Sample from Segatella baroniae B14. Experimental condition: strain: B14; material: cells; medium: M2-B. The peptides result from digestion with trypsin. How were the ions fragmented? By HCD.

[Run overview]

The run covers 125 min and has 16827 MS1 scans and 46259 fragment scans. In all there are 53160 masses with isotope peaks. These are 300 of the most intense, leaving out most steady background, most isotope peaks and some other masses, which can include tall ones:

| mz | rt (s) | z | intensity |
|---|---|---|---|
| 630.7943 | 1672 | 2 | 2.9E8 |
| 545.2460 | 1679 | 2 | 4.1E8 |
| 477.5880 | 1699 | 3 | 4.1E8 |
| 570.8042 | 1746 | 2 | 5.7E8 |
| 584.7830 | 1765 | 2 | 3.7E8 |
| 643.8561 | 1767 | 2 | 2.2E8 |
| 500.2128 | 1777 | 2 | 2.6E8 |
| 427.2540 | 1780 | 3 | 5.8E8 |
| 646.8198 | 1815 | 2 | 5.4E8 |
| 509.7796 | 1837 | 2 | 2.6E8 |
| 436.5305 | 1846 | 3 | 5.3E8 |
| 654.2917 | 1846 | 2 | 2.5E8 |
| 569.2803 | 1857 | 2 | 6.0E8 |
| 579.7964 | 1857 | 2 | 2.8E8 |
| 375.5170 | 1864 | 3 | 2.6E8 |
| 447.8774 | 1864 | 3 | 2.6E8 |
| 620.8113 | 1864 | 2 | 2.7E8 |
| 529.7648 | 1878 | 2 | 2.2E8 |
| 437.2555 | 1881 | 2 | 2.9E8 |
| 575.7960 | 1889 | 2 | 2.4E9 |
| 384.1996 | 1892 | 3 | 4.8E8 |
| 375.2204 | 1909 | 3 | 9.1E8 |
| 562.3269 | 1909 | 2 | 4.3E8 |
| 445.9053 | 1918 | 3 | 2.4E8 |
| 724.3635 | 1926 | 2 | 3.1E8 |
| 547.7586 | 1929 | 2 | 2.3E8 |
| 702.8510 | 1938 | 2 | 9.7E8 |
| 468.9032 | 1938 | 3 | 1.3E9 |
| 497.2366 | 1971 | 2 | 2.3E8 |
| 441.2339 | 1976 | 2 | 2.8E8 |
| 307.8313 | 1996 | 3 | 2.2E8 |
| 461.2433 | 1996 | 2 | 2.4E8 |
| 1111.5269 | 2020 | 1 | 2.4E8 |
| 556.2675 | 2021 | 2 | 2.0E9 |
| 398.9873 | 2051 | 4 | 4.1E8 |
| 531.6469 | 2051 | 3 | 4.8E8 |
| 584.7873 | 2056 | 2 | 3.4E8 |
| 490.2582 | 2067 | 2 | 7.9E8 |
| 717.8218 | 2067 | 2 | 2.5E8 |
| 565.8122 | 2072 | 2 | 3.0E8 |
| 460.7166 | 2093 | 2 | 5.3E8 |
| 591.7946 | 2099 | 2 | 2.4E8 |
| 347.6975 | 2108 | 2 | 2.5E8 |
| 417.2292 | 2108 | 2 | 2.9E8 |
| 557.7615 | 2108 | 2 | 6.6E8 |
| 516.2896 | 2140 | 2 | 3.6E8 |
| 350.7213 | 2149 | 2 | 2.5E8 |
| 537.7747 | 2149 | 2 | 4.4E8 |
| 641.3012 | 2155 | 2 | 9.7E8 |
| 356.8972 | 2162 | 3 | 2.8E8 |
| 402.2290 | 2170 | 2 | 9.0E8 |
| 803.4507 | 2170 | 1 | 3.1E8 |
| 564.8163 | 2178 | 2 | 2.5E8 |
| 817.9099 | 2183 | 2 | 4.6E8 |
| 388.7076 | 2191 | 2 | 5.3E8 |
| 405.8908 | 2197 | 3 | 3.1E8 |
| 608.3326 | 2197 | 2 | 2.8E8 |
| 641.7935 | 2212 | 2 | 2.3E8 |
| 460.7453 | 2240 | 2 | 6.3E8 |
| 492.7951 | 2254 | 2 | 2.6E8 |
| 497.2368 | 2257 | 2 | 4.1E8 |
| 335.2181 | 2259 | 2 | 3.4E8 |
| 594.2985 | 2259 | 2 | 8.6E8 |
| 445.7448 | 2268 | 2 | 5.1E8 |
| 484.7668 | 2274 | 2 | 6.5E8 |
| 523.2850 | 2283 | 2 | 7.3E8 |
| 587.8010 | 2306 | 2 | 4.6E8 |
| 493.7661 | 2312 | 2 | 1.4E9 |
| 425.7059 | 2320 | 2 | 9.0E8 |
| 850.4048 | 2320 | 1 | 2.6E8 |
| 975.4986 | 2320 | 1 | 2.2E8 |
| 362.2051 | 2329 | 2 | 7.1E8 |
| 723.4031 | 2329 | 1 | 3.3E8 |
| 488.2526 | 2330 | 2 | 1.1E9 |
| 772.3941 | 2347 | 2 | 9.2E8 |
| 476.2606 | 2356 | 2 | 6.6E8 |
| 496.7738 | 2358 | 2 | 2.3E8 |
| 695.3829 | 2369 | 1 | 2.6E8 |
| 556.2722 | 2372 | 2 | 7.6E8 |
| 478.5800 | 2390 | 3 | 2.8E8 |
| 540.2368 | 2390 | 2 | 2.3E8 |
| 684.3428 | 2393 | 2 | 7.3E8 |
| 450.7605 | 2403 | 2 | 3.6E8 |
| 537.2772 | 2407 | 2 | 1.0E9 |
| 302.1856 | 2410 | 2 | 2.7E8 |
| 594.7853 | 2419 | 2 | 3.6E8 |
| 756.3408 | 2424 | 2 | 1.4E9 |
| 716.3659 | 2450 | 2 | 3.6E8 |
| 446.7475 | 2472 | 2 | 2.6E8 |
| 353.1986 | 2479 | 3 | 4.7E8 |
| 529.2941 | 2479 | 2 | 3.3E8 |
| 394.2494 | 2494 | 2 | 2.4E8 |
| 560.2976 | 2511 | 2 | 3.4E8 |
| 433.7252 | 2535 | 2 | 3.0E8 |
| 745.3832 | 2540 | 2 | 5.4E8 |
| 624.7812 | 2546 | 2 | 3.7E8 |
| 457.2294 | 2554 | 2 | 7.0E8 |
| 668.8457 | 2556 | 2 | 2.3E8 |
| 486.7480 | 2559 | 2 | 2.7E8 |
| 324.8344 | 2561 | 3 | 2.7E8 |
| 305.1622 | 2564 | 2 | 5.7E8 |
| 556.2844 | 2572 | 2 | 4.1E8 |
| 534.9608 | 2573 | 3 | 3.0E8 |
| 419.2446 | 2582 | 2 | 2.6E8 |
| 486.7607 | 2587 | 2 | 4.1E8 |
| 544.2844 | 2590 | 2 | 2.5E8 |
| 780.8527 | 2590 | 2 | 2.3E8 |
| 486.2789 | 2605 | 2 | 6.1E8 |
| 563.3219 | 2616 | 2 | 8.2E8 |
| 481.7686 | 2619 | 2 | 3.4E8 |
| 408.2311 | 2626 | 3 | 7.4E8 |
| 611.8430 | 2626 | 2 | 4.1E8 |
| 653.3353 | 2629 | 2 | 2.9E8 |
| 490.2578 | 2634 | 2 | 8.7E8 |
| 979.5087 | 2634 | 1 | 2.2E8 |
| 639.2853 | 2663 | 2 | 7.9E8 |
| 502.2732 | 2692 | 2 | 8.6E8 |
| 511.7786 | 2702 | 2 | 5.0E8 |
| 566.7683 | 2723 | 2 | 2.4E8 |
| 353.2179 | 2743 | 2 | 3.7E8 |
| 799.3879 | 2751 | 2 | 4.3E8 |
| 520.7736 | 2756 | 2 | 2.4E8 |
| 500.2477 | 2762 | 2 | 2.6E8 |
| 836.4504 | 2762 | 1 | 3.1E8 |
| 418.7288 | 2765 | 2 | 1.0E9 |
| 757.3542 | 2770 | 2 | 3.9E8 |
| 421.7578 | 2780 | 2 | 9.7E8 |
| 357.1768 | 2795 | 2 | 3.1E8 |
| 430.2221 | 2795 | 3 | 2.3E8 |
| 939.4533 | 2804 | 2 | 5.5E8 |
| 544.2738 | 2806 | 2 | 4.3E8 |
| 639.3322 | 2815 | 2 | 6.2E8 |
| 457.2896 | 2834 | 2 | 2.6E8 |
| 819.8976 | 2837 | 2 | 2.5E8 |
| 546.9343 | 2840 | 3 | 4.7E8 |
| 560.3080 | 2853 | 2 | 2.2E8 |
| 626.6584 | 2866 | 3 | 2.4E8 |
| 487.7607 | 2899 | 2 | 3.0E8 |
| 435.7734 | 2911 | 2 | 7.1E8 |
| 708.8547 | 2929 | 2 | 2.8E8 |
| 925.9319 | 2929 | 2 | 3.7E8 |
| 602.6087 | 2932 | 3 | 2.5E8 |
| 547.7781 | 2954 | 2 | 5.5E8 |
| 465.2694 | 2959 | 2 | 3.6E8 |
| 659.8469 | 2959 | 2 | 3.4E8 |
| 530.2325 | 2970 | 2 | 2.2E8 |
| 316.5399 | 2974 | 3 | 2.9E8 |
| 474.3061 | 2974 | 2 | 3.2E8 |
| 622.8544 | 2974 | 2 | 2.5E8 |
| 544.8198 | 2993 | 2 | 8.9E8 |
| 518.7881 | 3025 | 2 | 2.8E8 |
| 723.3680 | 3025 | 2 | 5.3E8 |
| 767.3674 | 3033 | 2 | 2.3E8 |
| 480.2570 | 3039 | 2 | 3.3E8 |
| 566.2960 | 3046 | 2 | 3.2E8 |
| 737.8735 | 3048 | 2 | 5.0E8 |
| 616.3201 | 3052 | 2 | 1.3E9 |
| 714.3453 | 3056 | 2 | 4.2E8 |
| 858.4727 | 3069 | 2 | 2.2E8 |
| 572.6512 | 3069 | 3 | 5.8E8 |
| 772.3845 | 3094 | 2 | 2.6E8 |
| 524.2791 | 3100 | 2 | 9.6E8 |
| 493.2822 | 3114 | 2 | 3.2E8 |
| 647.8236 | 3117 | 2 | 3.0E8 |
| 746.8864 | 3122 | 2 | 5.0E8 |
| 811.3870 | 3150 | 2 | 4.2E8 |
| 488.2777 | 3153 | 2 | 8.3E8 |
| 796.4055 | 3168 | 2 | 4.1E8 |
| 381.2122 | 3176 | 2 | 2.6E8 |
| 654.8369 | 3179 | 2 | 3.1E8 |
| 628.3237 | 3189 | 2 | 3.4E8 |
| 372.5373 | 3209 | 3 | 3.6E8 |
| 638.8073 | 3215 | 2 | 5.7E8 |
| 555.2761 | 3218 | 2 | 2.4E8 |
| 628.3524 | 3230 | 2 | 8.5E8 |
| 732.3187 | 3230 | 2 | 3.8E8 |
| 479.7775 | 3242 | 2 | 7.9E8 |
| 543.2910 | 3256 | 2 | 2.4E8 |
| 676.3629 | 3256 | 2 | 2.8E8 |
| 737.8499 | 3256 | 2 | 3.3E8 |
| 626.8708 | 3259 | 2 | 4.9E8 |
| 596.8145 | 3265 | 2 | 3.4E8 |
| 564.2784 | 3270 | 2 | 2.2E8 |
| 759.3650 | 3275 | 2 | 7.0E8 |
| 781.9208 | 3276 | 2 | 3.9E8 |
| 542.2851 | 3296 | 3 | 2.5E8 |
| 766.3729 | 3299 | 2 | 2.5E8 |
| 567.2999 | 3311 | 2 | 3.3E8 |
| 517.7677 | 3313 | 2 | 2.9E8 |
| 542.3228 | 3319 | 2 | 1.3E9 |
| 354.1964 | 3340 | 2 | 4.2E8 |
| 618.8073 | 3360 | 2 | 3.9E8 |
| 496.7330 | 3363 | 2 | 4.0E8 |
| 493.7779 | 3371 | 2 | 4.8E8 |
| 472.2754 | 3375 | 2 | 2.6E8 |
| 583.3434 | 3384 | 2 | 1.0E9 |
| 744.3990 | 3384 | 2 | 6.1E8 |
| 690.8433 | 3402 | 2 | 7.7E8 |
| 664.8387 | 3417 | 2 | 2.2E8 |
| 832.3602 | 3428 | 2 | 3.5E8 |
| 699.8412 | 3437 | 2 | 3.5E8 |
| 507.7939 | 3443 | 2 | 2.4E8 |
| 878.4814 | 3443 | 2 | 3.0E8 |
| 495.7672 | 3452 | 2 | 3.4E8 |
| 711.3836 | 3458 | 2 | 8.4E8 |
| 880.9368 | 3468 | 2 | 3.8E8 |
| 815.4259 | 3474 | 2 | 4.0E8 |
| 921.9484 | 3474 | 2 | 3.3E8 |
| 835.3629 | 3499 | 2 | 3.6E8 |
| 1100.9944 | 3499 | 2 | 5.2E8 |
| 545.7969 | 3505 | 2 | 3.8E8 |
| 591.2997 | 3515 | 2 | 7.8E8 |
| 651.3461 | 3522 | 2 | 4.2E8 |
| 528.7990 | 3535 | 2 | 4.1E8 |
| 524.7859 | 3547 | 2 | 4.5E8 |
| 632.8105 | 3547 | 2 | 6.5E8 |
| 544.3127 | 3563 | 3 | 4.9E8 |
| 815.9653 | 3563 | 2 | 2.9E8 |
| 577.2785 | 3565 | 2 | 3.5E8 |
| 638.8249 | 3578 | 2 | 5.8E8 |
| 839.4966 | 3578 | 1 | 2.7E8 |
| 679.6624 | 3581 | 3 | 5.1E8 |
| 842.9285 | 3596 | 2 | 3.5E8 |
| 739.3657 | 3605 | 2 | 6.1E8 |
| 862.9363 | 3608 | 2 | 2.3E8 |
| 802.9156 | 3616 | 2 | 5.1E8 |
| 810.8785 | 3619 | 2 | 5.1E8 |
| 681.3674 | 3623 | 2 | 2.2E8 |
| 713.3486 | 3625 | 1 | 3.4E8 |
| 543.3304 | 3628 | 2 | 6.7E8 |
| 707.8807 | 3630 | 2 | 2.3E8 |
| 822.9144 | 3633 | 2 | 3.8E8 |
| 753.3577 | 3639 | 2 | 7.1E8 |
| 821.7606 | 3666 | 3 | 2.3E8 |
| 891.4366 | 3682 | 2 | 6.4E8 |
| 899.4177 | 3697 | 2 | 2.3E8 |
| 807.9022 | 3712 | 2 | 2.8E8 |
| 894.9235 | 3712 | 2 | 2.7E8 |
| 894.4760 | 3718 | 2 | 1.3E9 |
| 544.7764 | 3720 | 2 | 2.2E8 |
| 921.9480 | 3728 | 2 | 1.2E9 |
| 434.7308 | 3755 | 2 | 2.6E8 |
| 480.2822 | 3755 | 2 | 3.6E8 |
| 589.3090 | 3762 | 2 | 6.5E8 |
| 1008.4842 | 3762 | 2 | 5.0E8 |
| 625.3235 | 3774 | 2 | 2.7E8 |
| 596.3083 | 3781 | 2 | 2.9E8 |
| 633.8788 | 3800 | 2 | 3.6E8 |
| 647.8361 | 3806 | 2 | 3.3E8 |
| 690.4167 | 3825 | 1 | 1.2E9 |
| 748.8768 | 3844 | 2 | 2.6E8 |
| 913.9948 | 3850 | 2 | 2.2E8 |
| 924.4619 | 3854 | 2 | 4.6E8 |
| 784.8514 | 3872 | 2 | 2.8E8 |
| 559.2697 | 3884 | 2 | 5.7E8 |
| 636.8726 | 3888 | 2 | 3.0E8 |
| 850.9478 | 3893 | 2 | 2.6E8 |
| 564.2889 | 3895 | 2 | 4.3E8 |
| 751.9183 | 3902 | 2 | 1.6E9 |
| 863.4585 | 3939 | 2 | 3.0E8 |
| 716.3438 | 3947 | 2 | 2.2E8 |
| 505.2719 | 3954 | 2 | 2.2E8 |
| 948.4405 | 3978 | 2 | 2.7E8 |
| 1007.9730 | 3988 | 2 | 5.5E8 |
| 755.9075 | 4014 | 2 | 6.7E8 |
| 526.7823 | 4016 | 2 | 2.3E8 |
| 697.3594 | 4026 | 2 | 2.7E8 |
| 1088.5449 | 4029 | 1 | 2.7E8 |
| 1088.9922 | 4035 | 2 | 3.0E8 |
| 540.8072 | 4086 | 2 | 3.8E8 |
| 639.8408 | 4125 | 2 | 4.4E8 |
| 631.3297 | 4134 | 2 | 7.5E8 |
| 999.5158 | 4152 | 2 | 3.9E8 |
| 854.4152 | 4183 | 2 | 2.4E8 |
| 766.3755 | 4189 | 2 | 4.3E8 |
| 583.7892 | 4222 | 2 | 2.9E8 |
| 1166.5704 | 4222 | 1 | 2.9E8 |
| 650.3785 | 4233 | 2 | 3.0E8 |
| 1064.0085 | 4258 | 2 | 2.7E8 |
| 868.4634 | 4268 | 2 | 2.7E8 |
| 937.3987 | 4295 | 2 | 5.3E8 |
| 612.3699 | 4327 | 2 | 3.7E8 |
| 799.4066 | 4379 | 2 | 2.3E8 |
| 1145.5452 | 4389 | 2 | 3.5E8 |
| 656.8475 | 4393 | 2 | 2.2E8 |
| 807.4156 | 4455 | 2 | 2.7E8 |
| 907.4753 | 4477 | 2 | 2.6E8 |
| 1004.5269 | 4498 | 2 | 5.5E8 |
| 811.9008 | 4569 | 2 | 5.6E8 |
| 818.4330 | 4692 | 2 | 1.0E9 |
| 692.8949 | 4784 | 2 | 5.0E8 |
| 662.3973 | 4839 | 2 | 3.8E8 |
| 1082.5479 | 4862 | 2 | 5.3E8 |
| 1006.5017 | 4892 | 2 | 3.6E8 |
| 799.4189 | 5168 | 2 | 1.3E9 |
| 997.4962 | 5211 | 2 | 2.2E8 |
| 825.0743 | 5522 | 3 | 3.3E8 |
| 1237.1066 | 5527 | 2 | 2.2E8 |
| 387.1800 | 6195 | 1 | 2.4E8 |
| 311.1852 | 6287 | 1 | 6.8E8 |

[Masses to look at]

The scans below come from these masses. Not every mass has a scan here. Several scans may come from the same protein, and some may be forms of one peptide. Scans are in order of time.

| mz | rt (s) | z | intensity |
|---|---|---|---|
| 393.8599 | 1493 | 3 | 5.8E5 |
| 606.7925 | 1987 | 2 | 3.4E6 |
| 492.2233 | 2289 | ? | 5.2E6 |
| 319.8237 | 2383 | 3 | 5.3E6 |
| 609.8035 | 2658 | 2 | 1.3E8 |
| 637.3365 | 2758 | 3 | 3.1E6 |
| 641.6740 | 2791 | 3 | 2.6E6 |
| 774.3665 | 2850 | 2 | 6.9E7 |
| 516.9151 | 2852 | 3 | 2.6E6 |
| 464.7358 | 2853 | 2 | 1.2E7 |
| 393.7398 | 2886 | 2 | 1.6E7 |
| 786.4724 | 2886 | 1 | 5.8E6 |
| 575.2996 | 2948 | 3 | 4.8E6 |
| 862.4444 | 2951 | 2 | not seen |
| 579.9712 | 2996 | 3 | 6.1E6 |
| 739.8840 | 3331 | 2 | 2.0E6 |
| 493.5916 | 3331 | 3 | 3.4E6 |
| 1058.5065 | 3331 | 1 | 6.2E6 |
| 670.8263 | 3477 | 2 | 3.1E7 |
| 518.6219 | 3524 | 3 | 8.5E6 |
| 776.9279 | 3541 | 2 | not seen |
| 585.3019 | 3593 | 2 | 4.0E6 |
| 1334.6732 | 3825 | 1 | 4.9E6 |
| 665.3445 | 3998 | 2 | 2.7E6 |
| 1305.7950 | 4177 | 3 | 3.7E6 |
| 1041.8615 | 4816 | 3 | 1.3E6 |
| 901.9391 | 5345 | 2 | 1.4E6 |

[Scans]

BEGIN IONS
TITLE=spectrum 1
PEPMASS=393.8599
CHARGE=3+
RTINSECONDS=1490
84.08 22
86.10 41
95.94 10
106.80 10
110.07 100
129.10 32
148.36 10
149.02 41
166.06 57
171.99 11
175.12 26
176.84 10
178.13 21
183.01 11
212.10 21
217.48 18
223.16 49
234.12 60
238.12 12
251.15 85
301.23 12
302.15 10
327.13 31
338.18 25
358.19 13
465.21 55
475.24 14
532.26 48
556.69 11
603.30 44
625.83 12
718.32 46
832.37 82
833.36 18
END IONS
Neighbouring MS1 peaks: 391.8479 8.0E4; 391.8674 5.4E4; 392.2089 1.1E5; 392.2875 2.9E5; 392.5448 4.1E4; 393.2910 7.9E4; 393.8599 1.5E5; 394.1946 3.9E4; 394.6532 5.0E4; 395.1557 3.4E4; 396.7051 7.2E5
Interpretation: LHPNDAGHYR
Probability: 99%
Source protein: SGNH hydrolase-type esterase domain-containing protein (PBR_1600, D8DVJ4, Segatella baroniae)
Assigned peaks:
86.10 → imm L/I
110.07 → imm H
175.12 → y1
212.10 → internal PN
223.16 → a2
238.12 → y3²⁺
251.15 → b2
302.15 → y5²⁺
327.13 → internal PND
338.18 → y2
465.21 → y8²⁺
475.24 → y3
532.26 → y4
603.30 → y5
718.32 → y6
832.37 → y7

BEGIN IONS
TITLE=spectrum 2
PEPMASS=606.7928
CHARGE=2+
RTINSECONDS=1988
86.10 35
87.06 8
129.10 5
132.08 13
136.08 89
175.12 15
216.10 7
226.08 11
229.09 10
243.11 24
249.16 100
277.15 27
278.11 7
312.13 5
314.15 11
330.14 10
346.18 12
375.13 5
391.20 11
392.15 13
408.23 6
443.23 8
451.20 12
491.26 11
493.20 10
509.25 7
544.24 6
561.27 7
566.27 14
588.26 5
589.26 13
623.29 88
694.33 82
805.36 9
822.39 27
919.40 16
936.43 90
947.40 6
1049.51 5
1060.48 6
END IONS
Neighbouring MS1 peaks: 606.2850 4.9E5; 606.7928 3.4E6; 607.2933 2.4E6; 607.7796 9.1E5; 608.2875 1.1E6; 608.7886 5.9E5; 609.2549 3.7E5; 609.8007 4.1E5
Interpretation: YINQAGGYGNR
Probability: 99%
Source protein: Putative polysaccharide biosynthesis protein (PBR_2420, D8DUM1, Segatella baroniae)
Assigned peaks:
86.10 → imm L/I
87.06 → imm N
136.08 → imm Y
175.12 → y1
243.11 → internal NQ
249.16 → a2
277.15 → b2
278.11 → internal GGY
314.15 → internal NQA
346.18 → y3
391.20 → b3
392.15 → internal GYGN
509.25 → y4
566.27 → y5
623.29 → y6
694.33 → y7
805.36 → y8-NH3
822.39 → y8
919.40 → y9-NH3
936.43 → y9
1049.51 → y10

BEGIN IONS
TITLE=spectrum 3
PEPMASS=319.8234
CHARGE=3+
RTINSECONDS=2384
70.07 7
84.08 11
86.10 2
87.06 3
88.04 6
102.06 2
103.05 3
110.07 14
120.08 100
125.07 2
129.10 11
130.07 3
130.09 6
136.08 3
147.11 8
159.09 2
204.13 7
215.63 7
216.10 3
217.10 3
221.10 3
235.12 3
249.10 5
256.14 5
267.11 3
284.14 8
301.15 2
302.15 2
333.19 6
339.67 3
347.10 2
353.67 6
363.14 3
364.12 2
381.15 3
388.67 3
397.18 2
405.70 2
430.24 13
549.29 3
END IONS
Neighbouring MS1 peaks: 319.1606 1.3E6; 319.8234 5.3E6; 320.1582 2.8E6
Interpretation: FNEHPWK
Probability: 98%
Source protein: SGNH hydrolase-type esterase domain-containing protein (PBR_1600, D8DVJ4, Segatella baroniae)
Assigned peaks:
70.07 → imm P
84.08 → imm K-NH3
87.06 → imm N
102.06 → imm E
110.07 → imm H
120.08 → imm F
129.10 → y1-H2O
130.09 → y1-NH3
147.11 → y1
159.09 → imm W
215.63 → y3²⁺
235.12 → internal HP
249.10 → internal EH-H2O
256.14 → internal PW-CO
267.11 → internal EH
284.14 → internal PW
333.19 → y2
339.67 → y5-H2O²⁺
363.14 → internal NEH-H2O
381.15 → internal NEH
397.18 → y6-NH3²⁺
405.70 → y6²⁺
430.24 → y3
549.29 → y4-H2O

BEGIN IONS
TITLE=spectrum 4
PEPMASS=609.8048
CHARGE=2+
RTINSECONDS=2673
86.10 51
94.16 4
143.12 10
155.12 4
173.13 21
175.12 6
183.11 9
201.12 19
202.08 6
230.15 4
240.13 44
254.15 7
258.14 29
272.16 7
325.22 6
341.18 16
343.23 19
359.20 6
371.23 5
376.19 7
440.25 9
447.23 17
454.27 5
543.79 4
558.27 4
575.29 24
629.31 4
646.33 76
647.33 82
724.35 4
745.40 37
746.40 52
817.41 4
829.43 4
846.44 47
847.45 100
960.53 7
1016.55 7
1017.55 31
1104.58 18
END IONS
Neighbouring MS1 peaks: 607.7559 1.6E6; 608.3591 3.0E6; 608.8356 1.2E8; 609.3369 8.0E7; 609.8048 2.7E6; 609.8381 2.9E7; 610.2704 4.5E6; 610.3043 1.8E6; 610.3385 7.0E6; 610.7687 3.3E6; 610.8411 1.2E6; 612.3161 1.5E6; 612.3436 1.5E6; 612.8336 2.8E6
Interpretation: TSGGVSSYAYVK
Probability: 60%
Source protein: Putative polysaccharide biosynthesis protein (PBR_2420, D8DUM1, Segatella baroniae), if the peptide is right
Assigned peaks:
817.41 → y7
Probable co-eluting peptide: LSGLTVAQANSR, 2+, precursor 608.83. Ions: y1 175.12, b2 201.12, b3 258.14, b4 371.23, y3 376.19, y4 447.23, y5 575.29, y6 646.33, y7 745.40, y8 846.44, y10 1016.55

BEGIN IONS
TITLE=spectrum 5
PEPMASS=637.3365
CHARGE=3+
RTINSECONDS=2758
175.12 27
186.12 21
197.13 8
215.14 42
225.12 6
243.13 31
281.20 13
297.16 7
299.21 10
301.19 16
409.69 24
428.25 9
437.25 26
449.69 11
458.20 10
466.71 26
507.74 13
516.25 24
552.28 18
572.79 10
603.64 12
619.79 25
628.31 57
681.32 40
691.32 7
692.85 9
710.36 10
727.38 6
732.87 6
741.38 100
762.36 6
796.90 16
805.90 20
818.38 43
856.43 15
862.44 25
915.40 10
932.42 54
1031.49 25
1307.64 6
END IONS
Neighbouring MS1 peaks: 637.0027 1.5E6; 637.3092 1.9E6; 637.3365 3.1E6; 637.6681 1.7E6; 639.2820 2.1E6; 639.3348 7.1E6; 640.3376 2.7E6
Interpretation: GKIEPGC[Carbamidomethyl]EVIVPSRPDR with an M+1 precursor
Probability: 90%
Source protein: Putative polysaccharide biosynthesis protein (PBR_2420, D8DUM1, Segatella baroniae)
Assigned peaks:
175.12 → y1
186.12 → b2
281.20 → b3-H2O
299.21 → b3
428.25 → b4
692.85 → y12²⁺
710.36 → y6-NH3
727.38 → y6
732.87 → y13-NH3²⁺
741.38 → y13²⁺
796.90 → y14-H2O²⁺
805.90 → y14²⁺
862.44 → y15²⁺

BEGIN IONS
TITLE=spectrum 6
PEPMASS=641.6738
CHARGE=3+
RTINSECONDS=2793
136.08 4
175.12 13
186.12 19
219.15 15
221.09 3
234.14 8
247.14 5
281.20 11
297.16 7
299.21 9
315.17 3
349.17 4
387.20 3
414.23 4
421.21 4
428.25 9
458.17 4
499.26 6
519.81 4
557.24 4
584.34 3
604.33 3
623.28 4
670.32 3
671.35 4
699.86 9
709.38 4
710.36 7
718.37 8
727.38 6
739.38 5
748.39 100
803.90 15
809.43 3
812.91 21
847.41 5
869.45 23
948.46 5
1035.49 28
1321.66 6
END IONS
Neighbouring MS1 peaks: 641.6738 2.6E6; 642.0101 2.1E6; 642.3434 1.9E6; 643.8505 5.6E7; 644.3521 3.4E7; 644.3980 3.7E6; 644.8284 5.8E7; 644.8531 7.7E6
Interpretation: GKIEPGC[Propionamide]EVIVPSRPDR
Probability: 75%
Source protein: Putative polysaccharide biosynthesis protein (PBR_2420, D8DUM1, Segatella baroniae), if the peptide is right
Assigned peaks:
175.12 → y1
186.12 → b2
281.20 → b3-H2O
299.21 → b3
387.20 → y3
428.25 → b4
458.17 → internal EPGC[Propionamide]
519.81 → y9²⁺
557.24 → internal PGC[Propionamide]EV
670.32 → internal PGC[Propionamide]EVI
671.35 → y11²⁺
699.86 → y12²⁺
709.38 → y6-H2O
710.36 → y6-NH3
727.38 → y6
739.38 → y13-H2O²⁺
748.39 → y13²⁺
803.90 → y14-H2O²⁺
809.43 → y7-NH3
812.91 → y14²⁺
869.45 → y15²⁺

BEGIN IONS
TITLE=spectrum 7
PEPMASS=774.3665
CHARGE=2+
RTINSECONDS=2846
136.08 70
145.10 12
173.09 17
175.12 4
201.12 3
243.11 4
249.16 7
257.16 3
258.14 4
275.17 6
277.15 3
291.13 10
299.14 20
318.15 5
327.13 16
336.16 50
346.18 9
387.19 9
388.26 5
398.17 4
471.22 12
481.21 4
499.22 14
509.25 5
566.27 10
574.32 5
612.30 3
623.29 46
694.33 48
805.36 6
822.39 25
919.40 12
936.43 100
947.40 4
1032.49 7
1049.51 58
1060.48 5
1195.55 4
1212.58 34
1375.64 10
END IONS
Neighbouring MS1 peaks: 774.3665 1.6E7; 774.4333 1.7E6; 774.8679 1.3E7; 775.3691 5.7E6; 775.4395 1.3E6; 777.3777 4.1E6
Compared with scan 2, the neutral mass is about 335.15 Da heavier. Shared peaks include scan 2's y3, y4, y5, y6, y7, y8, y9 and y10. Moved by the same mass: scan 2's b2 to 612.30 (b5 here).
Interpretation: TAYYINQAGGYGNR
Probability: 99%
Source protein: Putative polysaccharide biosynthesis protein (PBR_2420, D8DUM1, Segatella baroniae)
Assigned peaks:
136.08 → imm Y
145.10 → a2
173.09 → b2
175.12 → y1
243.11 → internal NQ
249.16 → internal YI-CO
277.15 → internal YI
299.14 → internal YY-CO
318.15 → b3-H2O
327.13 → internal YY
336.16 → b3
346.18 → y3
398.17 → internal AYY
471.22 → a4
481.21 → b4-H2O
499.22 → b4
509.25 → y4
566.27 → y5
612.30 → b5
623.29 → y6
694.33 → y7
805.36 → y8-NH3
822.39 → y8
919.40 → y9-NH3
936.43 → y9
1032.49 → y10-NH3
1049.51 → y10
1195.55 → y11-NH3
1212.58 → y11
1375.64 → y12

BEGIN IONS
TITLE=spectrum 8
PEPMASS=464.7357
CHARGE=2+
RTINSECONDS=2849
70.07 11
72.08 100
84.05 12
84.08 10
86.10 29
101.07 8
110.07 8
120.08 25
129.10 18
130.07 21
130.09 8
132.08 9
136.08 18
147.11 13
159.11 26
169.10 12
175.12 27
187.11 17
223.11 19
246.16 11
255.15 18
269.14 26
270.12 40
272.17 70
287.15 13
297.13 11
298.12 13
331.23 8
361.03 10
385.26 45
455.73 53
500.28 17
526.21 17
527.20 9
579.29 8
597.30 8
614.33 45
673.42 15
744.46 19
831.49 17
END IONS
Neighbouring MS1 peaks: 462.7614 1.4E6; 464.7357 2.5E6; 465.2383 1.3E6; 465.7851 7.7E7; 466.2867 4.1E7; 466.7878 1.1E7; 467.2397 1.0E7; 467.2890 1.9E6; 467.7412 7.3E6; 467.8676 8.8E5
Interpretation: QWNDIPR
Probability: 99%
Source protein: SGNH hydrolase-type esterase domain-containing protein (PBR_1600, D8DVJ4, Segatella baroniae)
Assigned peaks:
70.07 → imm P
84.05 → imm Q-NH3
86.10 → imm L/I
101.07 → a1
175.12 → y1
255.15 → y2-NH3
272.17 → y2
287.15 → a2
297.13 → b2-H2O
298.12 → b2-NH3
385.26 → y3
455.73 → precursor-H2O²⁺
500.28 → y4
526.21 → b4-H2O
597.30 → y5-NH3
614.33 → y5

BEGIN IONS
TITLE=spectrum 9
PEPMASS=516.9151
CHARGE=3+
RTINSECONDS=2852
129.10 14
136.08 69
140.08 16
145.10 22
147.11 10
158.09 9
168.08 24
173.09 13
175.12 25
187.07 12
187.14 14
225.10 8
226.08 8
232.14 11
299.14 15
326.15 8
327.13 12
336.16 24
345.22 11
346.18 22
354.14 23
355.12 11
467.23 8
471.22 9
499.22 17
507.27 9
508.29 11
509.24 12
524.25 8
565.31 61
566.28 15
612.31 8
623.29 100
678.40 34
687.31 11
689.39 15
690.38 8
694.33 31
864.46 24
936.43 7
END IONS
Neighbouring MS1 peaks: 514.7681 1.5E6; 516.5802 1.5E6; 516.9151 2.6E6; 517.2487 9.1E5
Interpretation: TAYYINQAGGYGNR with an M+1 precursor
Probability: 99%
Source protein: Putative polysaccharide biosynthesis protein (PBR_2420, D8DUM1, Segatella baroniae)
Assigned peaks:
136.08 → imm Y
145.10 → a2
158.09 → y1-NH3
173.09 → b2
175.12 → y1
299.14 → internal YY-CO
327.13 → internal YY
336.16 → b3
346.18 → y3
471.22 → a4
499.22 → b4
509.24 → y4
612.31 → b5
623.29 → y6
694.33 → y7
936.43 → y9

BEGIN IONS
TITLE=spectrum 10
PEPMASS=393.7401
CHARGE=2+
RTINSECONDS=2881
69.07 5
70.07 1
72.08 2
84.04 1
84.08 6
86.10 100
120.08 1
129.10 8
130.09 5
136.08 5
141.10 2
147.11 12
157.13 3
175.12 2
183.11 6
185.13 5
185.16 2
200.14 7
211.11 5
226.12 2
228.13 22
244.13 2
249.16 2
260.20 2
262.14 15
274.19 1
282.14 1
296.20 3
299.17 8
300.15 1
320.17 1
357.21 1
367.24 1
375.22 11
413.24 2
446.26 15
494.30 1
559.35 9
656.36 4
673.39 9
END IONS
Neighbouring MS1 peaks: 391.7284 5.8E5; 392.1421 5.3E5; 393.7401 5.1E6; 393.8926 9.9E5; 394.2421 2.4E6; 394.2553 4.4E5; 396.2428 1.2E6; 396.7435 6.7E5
Interpretation: INIALDK
Probability: 99%
Source protein: SGNH hydrolase-type esterase domain-containing protein (PBR_1600, D8DVJ4, Segatella baroniae)
Assigned peaks:
84.08 → imm K-NH3
86.10 → imm L/I
129.10 → y1-H2O
130.09 → y1-NH3
147.11 → y1
157.13 → internal IA-CO
185.13 → internal IA
200.14 → a2
211.11 → b2-NH3
228.13 → b2
244.13 → y2-H2O
262.14 → y2
299.17 → internal NIA
357.21 → y3-H2O
375.22 → y3
413.24 → internal IALD
446.26 → y4
559.35 → y5
656.36 → y6-NH3
673.39 → y6

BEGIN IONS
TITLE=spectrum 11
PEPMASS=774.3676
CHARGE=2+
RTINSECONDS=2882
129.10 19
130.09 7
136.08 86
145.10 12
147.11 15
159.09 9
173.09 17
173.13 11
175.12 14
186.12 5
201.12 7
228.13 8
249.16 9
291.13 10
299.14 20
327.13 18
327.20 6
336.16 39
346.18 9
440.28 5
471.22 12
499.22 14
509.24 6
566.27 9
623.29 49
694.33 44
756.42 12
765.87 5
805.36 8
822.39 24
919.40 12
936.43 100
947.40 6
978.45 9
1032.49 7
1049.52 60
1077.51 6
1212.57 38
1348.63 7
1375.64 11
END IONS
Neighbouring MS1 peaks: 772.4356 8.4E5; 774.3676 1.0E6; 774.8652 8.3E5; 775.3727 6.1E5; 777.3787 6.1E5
The same precursor as scan 7. The peaks in common include scan 7's y5, y6, y7, y8, y9, y10, y11 and y12.
Interpretation: TAYYINQAGGYGNR
Probability: 99%
Source protein: Putative polysaccharide biosynthesis protein (PBR_2420, D8DUM1, Segatella baroniae)
Assigned peaks:
136.08 → imm Y
145.10 → a2
173.09 → b2
175.12 → y1
228.13 → internal IN
299.14 → internal YY-CO
327.13 → internal YY
336.16 → b3
346.18 → y3
471.22 → a4
499.22 → b4
509.24 → y4
566.27 → y5
623.29 → y6
694.33 → y7
805.36 → y8-NH3
822.39 → y8
919.40 → y9-NH3
936.43 → y9
1032.49 → y10-NH3
1049.52 → y10
1212.57 → y11
1375.64 → y12

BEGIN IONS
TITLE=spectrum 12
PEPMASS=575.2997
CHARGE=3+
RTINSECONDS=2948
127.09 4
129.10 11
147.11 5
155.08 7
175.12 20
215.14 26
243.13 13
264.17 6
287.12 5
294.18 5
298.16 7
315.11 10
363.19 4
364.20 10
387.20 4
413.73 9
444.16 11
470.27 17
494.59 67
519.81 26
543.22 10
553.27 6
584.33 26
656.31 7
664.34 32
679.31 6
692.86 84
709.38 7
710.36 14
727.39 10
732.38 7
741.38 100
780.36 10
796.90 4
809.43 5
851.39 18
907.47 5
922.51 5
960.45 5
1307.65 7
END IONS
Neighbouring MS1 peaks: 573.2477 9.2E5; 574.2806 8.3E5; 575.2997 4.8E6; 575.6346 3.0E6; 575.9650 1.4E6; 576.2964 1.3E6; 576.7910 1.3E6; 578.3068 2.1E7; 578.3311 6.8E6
Interpretation: IEPGC[Carbamidomethyl]EVIVPSRPDR
Probability: 99%
Source protein: Putative polysaccharide biosynthesis protein (PBR_2420, D8DUM1, Segatella baroniae)
Assigned peaks:
127.09 → internal PG-CO
155.08 → internal PG
175.12 → y1
215.14 → a2
243.13 → b2
315.11 → internal PGC[Carbamidomethyl]
364.20 → y6²⁺
387.20 → y3
413.73 → y7²⁺
444.16 → internal EPGC[Carbamidomethyl]
470.27 → y8²⁺
494.59 → y13³⁺
519.81 → y9²⁺
543.22 → internal PGC[Carbamidomethyl]EV
553.27 → internal PSRPD
584.33 → y10²⁺
656.31 → internal PGC[Carbamidomethyl]EVI
664.34 → y11²⁺
692.86 → y12²⁺
709.38 → y6-H2O
710.36 → y6-NH3
727.39 → y6
732.38 → y13-H2O²⁺
741.38 → y13²⁺
796.90 → y14-H2O²⁺
809.43 → y7-NH3
922.51 → y8-NH3

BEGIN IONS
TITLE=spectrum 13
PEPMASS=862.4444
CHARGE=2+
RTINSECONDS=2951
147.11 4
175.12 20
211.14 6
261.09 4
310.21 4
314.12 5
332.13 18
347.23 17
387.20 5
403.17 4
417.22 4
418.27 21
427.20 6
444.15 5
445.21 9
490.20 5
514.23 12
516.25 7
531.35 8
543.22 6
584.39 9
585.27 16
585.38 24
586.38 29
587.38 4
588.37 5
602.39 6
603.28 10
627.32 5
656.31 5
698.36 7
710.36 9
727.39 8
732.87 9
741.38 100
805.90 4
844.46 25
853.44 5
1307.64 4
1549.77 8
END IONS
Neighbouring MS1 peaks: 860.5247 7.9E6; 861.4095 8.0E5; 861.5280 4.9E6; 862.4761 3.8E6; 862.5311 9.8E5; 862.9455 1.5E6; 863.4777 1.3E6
The same neutral mass as scan 12, in a different charge state and at about the same time. The peaks in common include that scan's y1, y3, y6 and y13²⁺.
Interpretation: IEPGC[Carbamidomethyl]EVIVPSRPDR
Probability: 90%
Source protein: Putative polysaccharide biosynthesis protein (PBR_2420, D8DUM1, Segatella baroniae)
Assigned peaks:
175.12 → y1
310.21 → internal IVP
387.20 → y3
444.15 → internal EPGC[Carbamidomethyl]
543.22 → internal PGC[Carbamidomethyl]EV
656.31 → internal PGC[Carbamidomethyl]EVI
710.36 → y6-NH3
727.39 → y6
732.87 → y13-NH3²⁺
741.38 → y13²⁺
805.90 → y14²⁺
853.44 → precursor-H2O²⁺
1549.77 → b14

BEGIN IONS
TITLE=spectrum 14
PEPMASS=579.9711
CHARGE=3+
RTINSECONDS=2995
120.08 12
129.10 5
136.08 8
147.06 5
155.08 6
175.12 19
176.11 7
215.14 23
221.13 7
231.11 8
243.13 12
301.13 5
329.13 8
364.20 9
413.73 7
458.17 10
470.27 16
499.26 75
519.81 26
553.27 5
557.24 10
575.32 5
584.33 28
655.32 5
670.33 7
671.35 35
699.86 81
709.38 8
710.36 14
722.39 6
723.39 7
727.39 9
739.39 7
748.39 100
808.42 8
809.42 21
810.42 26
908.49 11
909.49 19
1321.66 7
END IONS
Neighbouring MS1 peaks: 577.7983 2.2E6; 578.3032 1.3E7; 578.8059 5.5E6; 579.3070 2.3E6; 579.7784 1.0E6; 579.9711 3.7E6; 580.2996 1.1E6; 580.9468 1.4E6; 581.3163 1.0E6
Against scan 12, the neutral mass is about 14.01 Da heavier. Recurring here: scan 12's b2, y1, y6, y6²⁺, y7²⁺, y8²⁺, y9²⁺ and y10²⁺. Shifted by that mass, divided by the ion's charge: that scan's y11²⁺ to 671.35, y12²⁺ to 699.86, y13²⁺ to 748.39, y13³⁺ to 499.26.
Interpretation: IEPGC[Propionamide]EVIVPSRPDR
Probability: 90%
Source protein: Putative polysaccharide biosynthesis protein (PBR_2420, D8DUM1, Segatella baroniae)
Assigned peaks:
155.08 → internal PG
175.12 → y1
215.14 → a2
243.13 → b2
329.13 → internal PGC[Propionamide]
364.20 → y6²⁺
413.73 → y7²⁺
458.17 → internal EPGC[Propionamide]
470.27 → y8²⁺
499.26 → y13³⁺
519.81 → y9²⁺
553.27 → internal PSRPD
557.24 → internal PGC[Propionamide]EV
575.32 → y10-H2O²⁺
584.33 → y10²⁺
670.33 → internal PGC[Propionamide]EVI
671.35 → y11²⁺
699.86 → y12²⁺
709.38 → y6-H2O
710.36 → y6-NH3
727.39 → y6
739.39 → y13-H2O²⁺
748.39 → y13²⁺
809.42 → y7-NH3

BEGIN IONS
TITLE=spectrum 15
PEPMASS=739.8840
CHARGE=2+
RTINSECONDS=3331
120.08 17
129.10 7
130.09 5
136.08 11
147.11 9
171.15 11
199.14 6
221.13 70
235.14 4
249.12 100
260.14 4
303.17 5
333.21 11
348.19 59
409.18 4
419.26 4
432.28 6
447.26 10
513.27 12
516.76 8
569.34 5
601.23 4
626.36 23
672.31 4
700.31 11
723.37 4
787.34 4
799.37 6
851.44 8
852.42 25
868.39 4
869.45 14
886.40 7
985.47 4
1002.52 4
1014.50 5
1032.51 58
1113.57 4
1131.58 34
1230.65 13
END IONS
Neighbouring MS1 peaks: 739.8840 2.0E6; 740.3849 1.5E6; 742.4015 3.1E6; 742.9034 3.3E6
Interpretation: TFVVYQN[Deamidated]GHVSVK
Probability: 98%
Source protein: Putative polysaccharide biosynthesis protein (PBR_2420, D8DUM1, Segatella baroniae)
Assigned peaks:
120.08 → imm F
129.10 → y1-H2O
130.09 → y1-NH3
136.08 → imm Y
147.11 → y1
171.15 → internal VV-CO
199.14 → internal VV
221.13 → a2
249.12 → b2
333.21 → y3
348.19 → b3
409.18 → internal N[Deamidated]GHV
419.26 → a4
432.28 → y4
447.26 → b4
516.76 → y9²⁺
569.34 → y5
626.36 → y6
723.37 → y7-H2O
851.44 → y8-H2O
852.42 → y8-NH3
869.45 → y8
1014.50 → y9-H2O
1032.51 → y9
1113.57 → y10-H2O
1131.58 → y10
1230.65 → y11

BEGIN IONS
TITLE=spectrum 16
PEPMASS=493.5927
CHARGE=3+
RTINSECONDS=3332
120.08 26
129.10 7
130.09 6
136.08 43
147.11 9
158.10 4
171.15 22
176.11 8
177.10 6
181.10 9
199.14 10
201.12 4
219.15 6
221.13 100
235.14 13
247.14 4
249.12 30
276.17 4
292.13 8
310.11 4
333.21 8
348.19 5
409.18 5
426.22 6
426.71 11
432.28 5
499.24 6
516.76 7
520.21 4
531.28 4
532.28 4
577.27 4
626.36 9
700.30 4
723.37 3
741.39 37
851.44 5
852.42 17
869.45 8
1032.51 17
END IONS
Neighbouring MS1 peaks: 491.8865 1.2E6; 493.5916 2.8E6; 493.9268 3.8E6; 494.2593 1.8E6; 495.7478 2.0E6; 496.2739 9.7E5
The same neutral mass as scan 15, at another charge and at about the same time. Recurring here: that scan's b3, y1, y3, y4, y6, y8, y9 and y9²⁺.
Interpretation: TFVVYQN[Deamidated]GHVSVK
Probability: 99%
Source protein: Putative polysaccharide biosynthesis protein (PBR_2420, D8DUM1, Segatella baroniae)
Assigned peaks:
120.08 → imm F
129.10 → y1-H2O
130.09 → y1-NH3
136.08 → imm Y
147.11 → y1
171.15 → internal VV-CO
199.14 → internal VV
219.15 → internal FV-CO
221.13 → a2
247.14 → internal FV
249.12 → b2
276.17 → y5-H2O²⁺
292.13 → internal YQ
310.11 → internal N[Deamidated]GH
333.21 → y3
348.19 → b3
409.18 → internal N[Deamidated]GHV
426.22 → y8-H2O²⁺
426.71 → y8-NH3²⁺
432.28 → y4
516.76 → y9²⁺
626.36 → y6
741.39 → y7
851.44 → y8-H2O
852.42 → y8-NH3
869.45 → y8
1032.51 → y9

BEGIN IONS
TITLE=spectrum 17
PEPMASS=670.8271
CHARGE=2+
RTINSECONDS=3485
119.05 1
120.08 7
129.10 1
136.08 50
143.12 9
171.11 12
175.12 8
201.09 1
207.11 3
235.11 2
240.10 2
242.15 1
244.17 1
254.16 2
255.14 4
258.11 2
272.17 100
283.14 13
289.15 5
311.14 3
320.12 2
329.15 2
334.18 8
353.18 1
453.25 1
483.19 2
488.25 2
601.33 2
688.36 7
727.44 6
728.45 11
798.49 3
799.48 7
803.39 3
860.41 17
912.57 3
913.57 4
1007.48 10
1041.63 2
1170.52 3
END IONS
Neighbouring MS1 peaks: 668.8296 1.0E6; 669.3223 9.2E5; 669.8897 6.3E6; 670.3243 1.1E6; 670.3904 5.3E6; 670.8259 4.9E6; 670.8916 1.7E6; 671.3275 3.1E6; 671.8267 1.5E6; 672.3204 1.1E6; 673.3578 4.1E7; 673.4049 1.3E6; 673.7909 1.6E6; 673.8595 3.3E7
Interpretation: VAYFGDSITDPR
Probability: 99%
Source protein: SGNH hydrolase-type esterase domain-containing protein (PBR_1600, D8DVJ4, Segatella baroniae)
Assigned peaks:
120.08 → imm F
136.08 → imm Y
143.12 → a2
171.11 → b2
175.12 → y1
207.11 → internal AY-CO
235.11 → internal AY
254.16 → y2-H2O
255.14 → y2-NH3
272.17 → y2
283.14 → internal YF-CO
311.14 → internal YF
320.12 → internal FGD
334.18 → b3
483.19 → internal YFGD
488.25 → y4
601.33 → y5
688.36 → y6
803.39 → y7
860.41 → y8
1007.48 → y9

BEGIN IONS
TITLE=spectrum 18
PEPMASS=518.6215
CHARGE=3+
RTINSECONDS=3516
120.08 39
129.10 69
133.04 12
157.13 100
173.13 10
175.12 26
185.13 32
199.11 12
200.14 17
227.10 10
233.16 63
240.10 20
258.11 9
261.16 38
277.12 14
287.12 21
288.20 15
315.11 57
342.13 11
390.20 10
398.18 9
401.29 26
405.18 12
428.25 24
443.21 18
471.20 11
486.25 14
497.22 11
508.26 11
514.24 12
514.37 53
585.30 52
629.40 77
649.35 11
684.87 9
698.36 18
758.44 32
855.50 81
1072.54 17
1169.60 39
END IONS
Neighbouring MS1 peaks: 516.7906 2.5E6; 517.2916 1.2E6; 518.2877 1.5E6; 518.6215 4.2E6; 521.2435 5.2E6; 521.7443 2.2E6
Interpretation: ALAKPGC[Carbamidomethyl]PEDLILR with an M+1 precursor
Probability: 99%
Source protein: Putative polysaccharide biosynthesis protein (PBR_2420, D8DUM1, Segatella baroniae)
Assigned peaks:
133.04 → imm C(cam)
157.13 → a2
175.12 → y1
185.13 → b2
199.11 → internal PE-CO
200.14 → internal AK
227.10 → internal PE
261.16 → b6-NH3²⁺
288.20 → y2
315.11 → internal PGC[Carbamidomethyl]
342.13 → internal PED
401.29 → y3
428.25 → y7²⁺
443.21 → internal KPGC[Carbamidomethyl]
508.26 → y8²⁺
514.37 → y4
585.30 → y10²⁺
629.40 → y5
649.35 → y11²⁺
684.87 → y12²⁺
698.36 → b7
758.44 → y6
855.50 → y7
1072.54 → y9
1169.60 → y10

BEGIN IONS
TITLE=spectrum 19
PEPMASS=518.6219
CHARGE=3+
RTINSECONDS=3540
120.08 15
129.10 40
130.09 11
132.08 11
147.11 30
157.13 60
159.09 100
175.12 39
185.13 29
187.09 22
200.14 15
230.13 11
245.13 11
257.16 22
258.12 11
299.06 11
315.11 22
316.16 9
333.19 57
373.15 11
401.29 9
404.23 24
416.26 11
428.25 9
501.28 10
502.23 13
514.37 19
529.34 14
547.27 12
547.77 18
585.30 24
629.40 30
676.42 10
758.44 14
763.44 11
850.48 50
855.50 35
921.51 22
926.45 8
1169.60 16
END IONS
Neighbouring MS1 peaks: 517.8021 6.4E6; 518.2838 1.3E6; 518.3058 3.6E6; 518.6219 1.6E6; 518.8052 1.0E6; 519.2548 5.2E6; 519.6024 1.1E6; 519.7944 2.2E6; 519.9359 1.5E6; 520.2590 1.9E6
Interpretation: ALAKPGC[Carbamidomethyl]PEDLILR with an M+1 precursor
Probability: 99%
Source protein: Putative polysaccharide biosynthesis protein (PBR_2420, D8DUM1, Segatella baroniae)
Assigned peaks:
157.13 → a2
175.12 → y1
185.13 → b2
315.11 → internal PGC[Carbamidomethyl]
401.29 → y3
428.25 → y7²⁺
514.37 → y4
585.30 → y10²⁺
629.40 → y5
758.44 → y6
855.50 → y7
1169.60 → y10

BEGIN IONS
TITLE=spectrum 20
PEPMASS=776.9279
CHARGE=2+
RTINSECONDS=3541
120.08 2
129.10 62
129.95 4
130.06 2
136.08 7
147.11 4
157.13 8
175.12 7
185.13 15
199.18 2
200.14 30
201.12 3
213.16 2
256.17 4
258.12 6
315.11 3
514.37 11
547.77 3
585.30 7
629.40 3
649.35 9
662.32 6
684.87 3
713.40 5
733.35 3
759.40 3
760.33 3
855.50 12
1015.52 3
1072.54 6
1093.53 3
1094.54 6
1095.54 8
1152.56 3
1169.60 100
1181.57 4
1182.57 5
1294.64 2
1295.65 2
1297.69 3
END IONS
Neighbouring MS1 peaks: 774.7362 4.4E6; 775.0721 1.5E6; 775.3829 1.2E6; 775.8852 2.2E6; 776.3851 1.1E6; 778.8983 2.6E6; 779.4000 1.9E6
Interpretation: ALAKPGC[Carbamidomethyl]PEDLILR
Probability: 99%
Source protein: Putative polysaccharide biosynthesis protein (PBR_2420, D8DUM1, Segatella baroniae)
Assigned peaks:
157.13 → a2
175.12 → y1
185.13 → b2
200.14 → internal AK
256.17 → b3
315.11 → internal PGC[Carbamidomethyl]
514.37 → y4
585.30 → y10²⁺
629.40 → y5
649.35 → y11²⁺
684.87 → y12²⁺
855.50 → y7
1015.52 → y8
1072.54 → y9
1152.56 → b11
1169.60 → y10
1297.69 → y11

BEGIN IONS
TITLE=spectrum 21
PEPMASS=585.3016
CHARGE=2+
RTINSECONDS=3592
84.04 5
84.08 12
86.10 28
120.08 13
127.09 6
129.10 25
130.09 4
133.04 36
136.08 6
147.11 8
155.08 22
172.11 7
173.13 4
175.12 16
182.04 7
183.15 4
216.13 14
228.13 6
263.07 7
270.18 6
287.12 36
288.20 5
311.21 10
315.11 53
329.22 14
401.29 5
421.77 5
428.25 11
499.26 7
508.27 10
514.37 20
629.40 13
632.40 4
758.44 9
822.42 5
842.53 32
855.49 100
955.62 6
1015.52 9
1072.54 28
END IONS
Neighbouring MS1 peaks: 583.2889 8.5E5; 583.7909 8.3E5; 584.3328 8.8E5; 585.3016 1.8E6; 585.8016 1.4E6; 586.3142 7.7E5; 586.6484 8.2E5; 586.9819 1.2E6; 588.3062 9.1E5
Against scan 20, the neutral mass is about 383.25 Da lighter. Recurring here: that scan's y1, y4, y5, y7, y8 and y9.
Interpretation: PGC[Carbamidomethyl]PEDLILR
Probability: 99%
Source protein: Putative polysaccharide biosynthesis protein (PBR_2420, D8DUM1, Segatella baroniae)
Assigned peaks:
84.04 → imm E-H2O
86.10 → imm L/I
127.09 → a2
133.04 → imm C(cam)
155.08 → b2
175.12 → y1
287.12 → a3
288.20 → y2
315.11 → b3
401.29 → y3
428.25 → y7²⁺
499.26 → y8-H2O²⁺
508.27 → y8²⁺
514.37 → y4
629.40 → y5
758.44 → y6
855.49 → y7
1015.52 → y8
1072.54 → y9

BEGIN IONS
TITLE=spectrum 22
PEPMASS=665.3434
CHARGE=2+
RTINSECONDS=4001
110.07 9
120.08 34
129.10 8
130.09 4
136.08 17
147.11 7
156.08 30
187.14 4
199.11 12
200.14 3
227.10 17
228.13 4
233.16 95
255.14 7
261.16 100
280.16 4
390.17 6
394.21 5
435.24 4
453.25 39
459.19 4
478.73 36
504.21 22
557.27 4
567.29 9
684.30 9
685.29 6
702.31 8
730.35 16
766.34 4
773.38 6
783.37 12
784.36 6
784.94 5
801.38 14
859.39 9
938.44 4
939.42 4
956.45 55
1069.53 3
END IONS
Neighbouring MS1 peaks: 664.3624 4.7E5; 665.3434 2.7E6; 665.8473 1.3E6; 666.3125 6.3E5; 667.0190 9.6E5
Interpretation: LFIPEYNPTVH
Probability: 99%
Source protein: Putative polysaccharide biosynthesis protein (PBR_2420, D8DUM1, Segatella baroniae)
Assigned peaks:
110.07 → imm H
120.08 → imm F
136.08 → imm Y
156.08 → y1
199.11 → internal PT
227.10 → internal PE
233.16 → a2
255.14 → y2
261.16 → b2
390.17 → internal PEY
435.24 → y4-H2O
453.25 → y4
478.73 → y8²⁺
504.21 → internal PEYN
567.29 → y5
702.31 → internal PEYNPT
730.35 → y6
859.39 → y7
938.44 → y8-H2O
939.42 → y8-NH3
956.45 → y8
1069.53 → y9

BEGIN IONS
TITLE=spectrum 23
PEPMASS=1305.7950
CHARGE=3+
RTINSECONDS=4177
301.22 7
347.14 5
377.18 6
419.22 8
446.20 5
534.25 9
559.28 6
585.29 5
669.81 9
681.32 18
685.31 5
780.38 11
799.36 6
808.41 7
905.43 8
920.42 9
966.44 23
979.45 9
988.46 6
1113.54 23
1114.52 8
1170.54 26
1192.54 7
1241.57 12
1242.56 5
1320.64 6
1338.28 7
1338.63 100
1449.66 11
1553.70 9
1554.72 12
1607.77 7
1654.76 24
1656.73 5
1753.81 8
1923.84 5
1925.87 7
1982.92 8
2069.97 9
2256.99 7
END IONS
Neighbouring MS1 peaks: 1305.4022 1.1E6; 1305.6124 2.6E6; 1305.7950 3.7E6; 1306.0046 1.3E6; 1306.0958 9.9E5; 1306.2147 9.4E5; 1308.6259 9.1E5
Interpretation: no peptide assigned

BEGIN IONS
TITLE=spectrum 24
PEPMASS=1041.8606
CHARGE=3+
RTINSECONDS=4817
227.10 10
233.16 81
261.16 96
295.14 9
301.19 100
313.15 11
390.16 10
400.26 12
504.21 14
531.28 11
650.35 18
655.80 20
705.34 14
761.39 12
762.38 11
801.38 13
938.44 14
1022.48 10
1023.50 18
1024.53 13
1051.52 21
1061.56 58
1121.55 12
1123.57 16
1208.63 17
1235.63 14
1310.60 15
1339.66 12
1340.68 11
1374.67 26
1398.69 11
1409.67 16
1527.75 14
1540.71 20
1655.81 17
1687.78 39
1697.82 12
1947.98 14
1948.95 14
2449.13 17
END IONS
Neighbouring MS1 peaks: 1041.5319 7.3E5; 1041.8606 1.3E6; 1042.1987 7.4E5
Interpretation: LFIPEYNPTVHISGDVMFPNTVSYVPGK with an M+2 precursor
Probability: 90%
Source protein: Putative polysaccharide biosynthesis protein (PBR_2420, D8DUM1, Segatella baroniae)
Assigned peaks:
227.10 → internal PE
233.16 → a2
261.16 → b2
295.14 → internal NPT-H2O
301.19 → y3
313.15 → internal NPT
390.16 → internal PEY
400.26 → y4
504.21 → internal PEYN
531.28 → y10²⁺
650.35 → y6
1061.56 → y10
1208.63 → y11
1339.66 → y12
1374.67 → y25²⁺
1697.82 → y16

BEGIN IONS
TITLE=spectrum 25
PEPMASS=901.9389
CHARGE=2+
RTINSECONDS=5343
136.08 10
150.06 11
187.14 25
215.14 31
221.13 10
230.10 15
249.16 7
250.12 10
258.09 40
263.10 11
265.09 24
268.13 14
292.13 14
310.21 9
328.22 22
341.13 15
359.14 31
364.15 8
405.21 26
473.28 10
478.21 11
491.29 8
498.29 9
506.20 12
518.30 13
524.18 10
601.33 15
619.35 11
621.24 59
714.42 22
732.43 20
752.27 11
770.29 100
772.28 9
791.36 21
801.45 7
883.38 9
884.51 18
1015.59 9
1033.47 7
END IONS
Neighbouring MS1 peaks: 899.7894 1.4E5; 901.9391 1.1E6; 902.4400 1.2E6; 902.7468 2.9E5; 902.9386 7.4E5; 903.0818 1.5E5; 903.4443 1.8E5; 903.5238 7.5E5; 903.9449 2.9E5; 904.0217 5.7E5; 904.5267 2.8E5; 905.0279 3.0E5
Interpretation: TILYQLSTLPC[Carbamidomethyl]TFDM
Probability: 99%
Source protein: SGNH hydrolase-type esterase domain-containing protein (PBR_1600, D8DVJ4, Segatella baroniae)
Assigned peaks:
136.08 → imm Y
150.06 → y1
187.14 → a2
215.14 → b2
230.10 → internal PC[Carbamidomethyl]-CO
258.09 → internal PC[Carbamidomethyl]
263.10 → internal FD
265.09 → y2
292.13 → internal YQ
310.21 → b3-H2O
328.22 → b3
341.13 → internal PC[Carbamidomethyl]T-H2O
359.14 → internal PC[Carbamidomethyl]T
364.15 → internal TFD
405.21 → internal LYQ
473.28 → b4-H2O
491.29 → b4
506.20 → internal PC[Carbamidomethyl]TF
518.30 → internal ILYQ
524.18 → internal C[Carbamidomethyl]TFD
601.33 → b5-H2O
619.35 → b5
621.24 → internal PC[Carbamidomethyl]TFD
714.42 → b6-H2O
732.43 → b6
752.27 → y6-H2O
770.29 → y6
801.45 → b7-H2O
883.38 → y7
1015.59 → b9-H2O

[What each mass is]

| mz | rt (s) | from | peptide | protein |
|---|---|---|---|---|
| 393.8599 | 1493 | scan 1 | LHPNDAGHYR | SGNH hydrolase-type esterase domain-containing protein (D8DVJ4) |
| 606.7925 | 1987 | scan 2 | YINQAGGYGNR | Putative polysaccharide biosynthesis protein (D8DUM1) |
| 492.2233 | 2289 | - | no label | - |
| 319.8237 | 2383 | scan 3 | FNEHPWK | SGNH hydrolase-type esterase domain-containing protein (D8DVJ4) |
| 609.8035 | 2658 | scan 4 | TSGGVSSYAYVK (uncertain) | Putative polysaccharide biosynthesis protein (D8DUM1), if the peptide is right |
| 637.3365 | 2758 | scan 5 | GKIEPGC[Carbamidomethyl]EVIVPSRPDR with an M+1 precursor | Putative polysaccharide biosynthesis protein (D8DUM1) |
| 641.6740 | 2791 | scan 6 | GKIEPGC[Propionamide]EVIVPSRPDR (uncertain) | Putative polysaccharide biosynthesis protein (D8DUM1), if the peptide is right |
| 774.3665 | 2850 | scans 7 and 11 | TAYYINQAGGYGNR | Putative polysaccharide biosynthesis protein (D8DUM1) |
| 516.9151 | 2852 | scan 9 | TAYYINQAGGYGNR with an M+1 precursor | Putative polysaccharide biosynthesis protein (D8DUM1) |
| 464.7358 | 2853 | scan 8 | QWNDIPR | SGNH hydrolase-type esterase domain-containing protein (D8DVJ4) |
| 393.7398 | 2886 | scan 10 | INIALDK | SGNH hydrolase-type esterase domain-containing protein (D8DVJ4) |
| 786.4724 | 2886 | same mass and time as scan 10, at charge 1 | INIALDK | SGNH hydrolase-type esterase domain-containing protein (D8DVJ4) |
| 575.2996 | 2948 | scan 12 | IEPGC[Carbamidomethyl]EVIVPSRPDR | Putative polysaccharide biosynthesis protein (D8DUM1) |
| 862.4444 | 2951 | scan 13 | IEPGC[Carbamidomethyl]EVIVPSRPDR | Putative polysaccharide biosynthesis protein (D8DUM1) |
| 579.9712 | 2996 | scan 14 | IEPGC[Propionamide]EVIVPSRPDR | Putative polysaccharide biosynthesis protein (D8DUM1) |
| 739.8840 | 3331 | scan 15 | TFVVYQN[Deamidated]GHVSVK | Putative polysaccharide biosynthesis protein (D8DUM1) |
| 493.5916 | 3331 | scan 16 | TFVVYQN[Deamidated]GHVSVK | Putative polysaccharide biosynthesis protein (D8DUM1) |
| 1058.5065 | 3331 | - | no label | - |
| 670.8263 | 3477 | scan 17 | VAYFGDSITDPR | SGNH hydrolase-type esterase domain-containing protein (D8DVJ4) |
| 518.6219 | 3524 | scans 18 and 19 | ALAKPGC[Carbamidomethyl]PEDLILR with an M+1 precursor | Putative polysaccharide biosynthesis protein (D8DUM1) |
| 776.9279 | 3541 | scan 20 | ALAKPGC[Carbamidomethyl]PEDLILR | Putative polysaccharide biosynthesis protein (D8DUM1) |
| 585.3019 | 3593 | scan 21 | PGC[Carbamidomethyl]PEDLILR | Putative polysaccharide biosynthesis protein (D8DUM1) |
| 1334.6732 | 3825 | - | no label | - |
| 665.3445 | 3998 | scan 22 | LFIPEYNPTVH | Putative polysaccharide biosynthesis protein (D8DUM1) |
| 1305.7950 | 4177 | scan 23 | no label | - |
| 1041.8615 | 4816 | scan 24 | LFIPEYNPTVHISGDVMFPNTVSYVPGK with an M+2 precursor | Putative polysaccharide biosynthesis protein (D8DUM1) |
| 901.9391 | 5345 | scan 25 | TILYQLSTLPC[Carbamidomethyl]TFDM | SGNH hydrolase-type esterase domain-containing protein (D8DVJ4) |

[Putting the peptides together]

- Scans 1, 3, 8, 10, 17 and 25: 6 peptides of SGNH hydrolase-type esterase domain-containing protein (PBR_1600, D8DVJ4, Segatella baroniae). These scans cover residues 14-20, 24-35, 64-70, 143-149, 237-246 and 250-264 of its 264 residues.
- Scans 2, 5, 7, 9, 11, 12, 13, 14, 15, 16, 18, 19, 20, 21, 22 and 24: 9 peptides of Putative polysaccharide biosynthesis protein (PBR_2420, D8DUM1, Segatella baroniae). These scans cover residues 626-639, 644-671, 673-686, 692-704 and 707-723 of its 750 residues. Scans 4 and 6 may belong here too.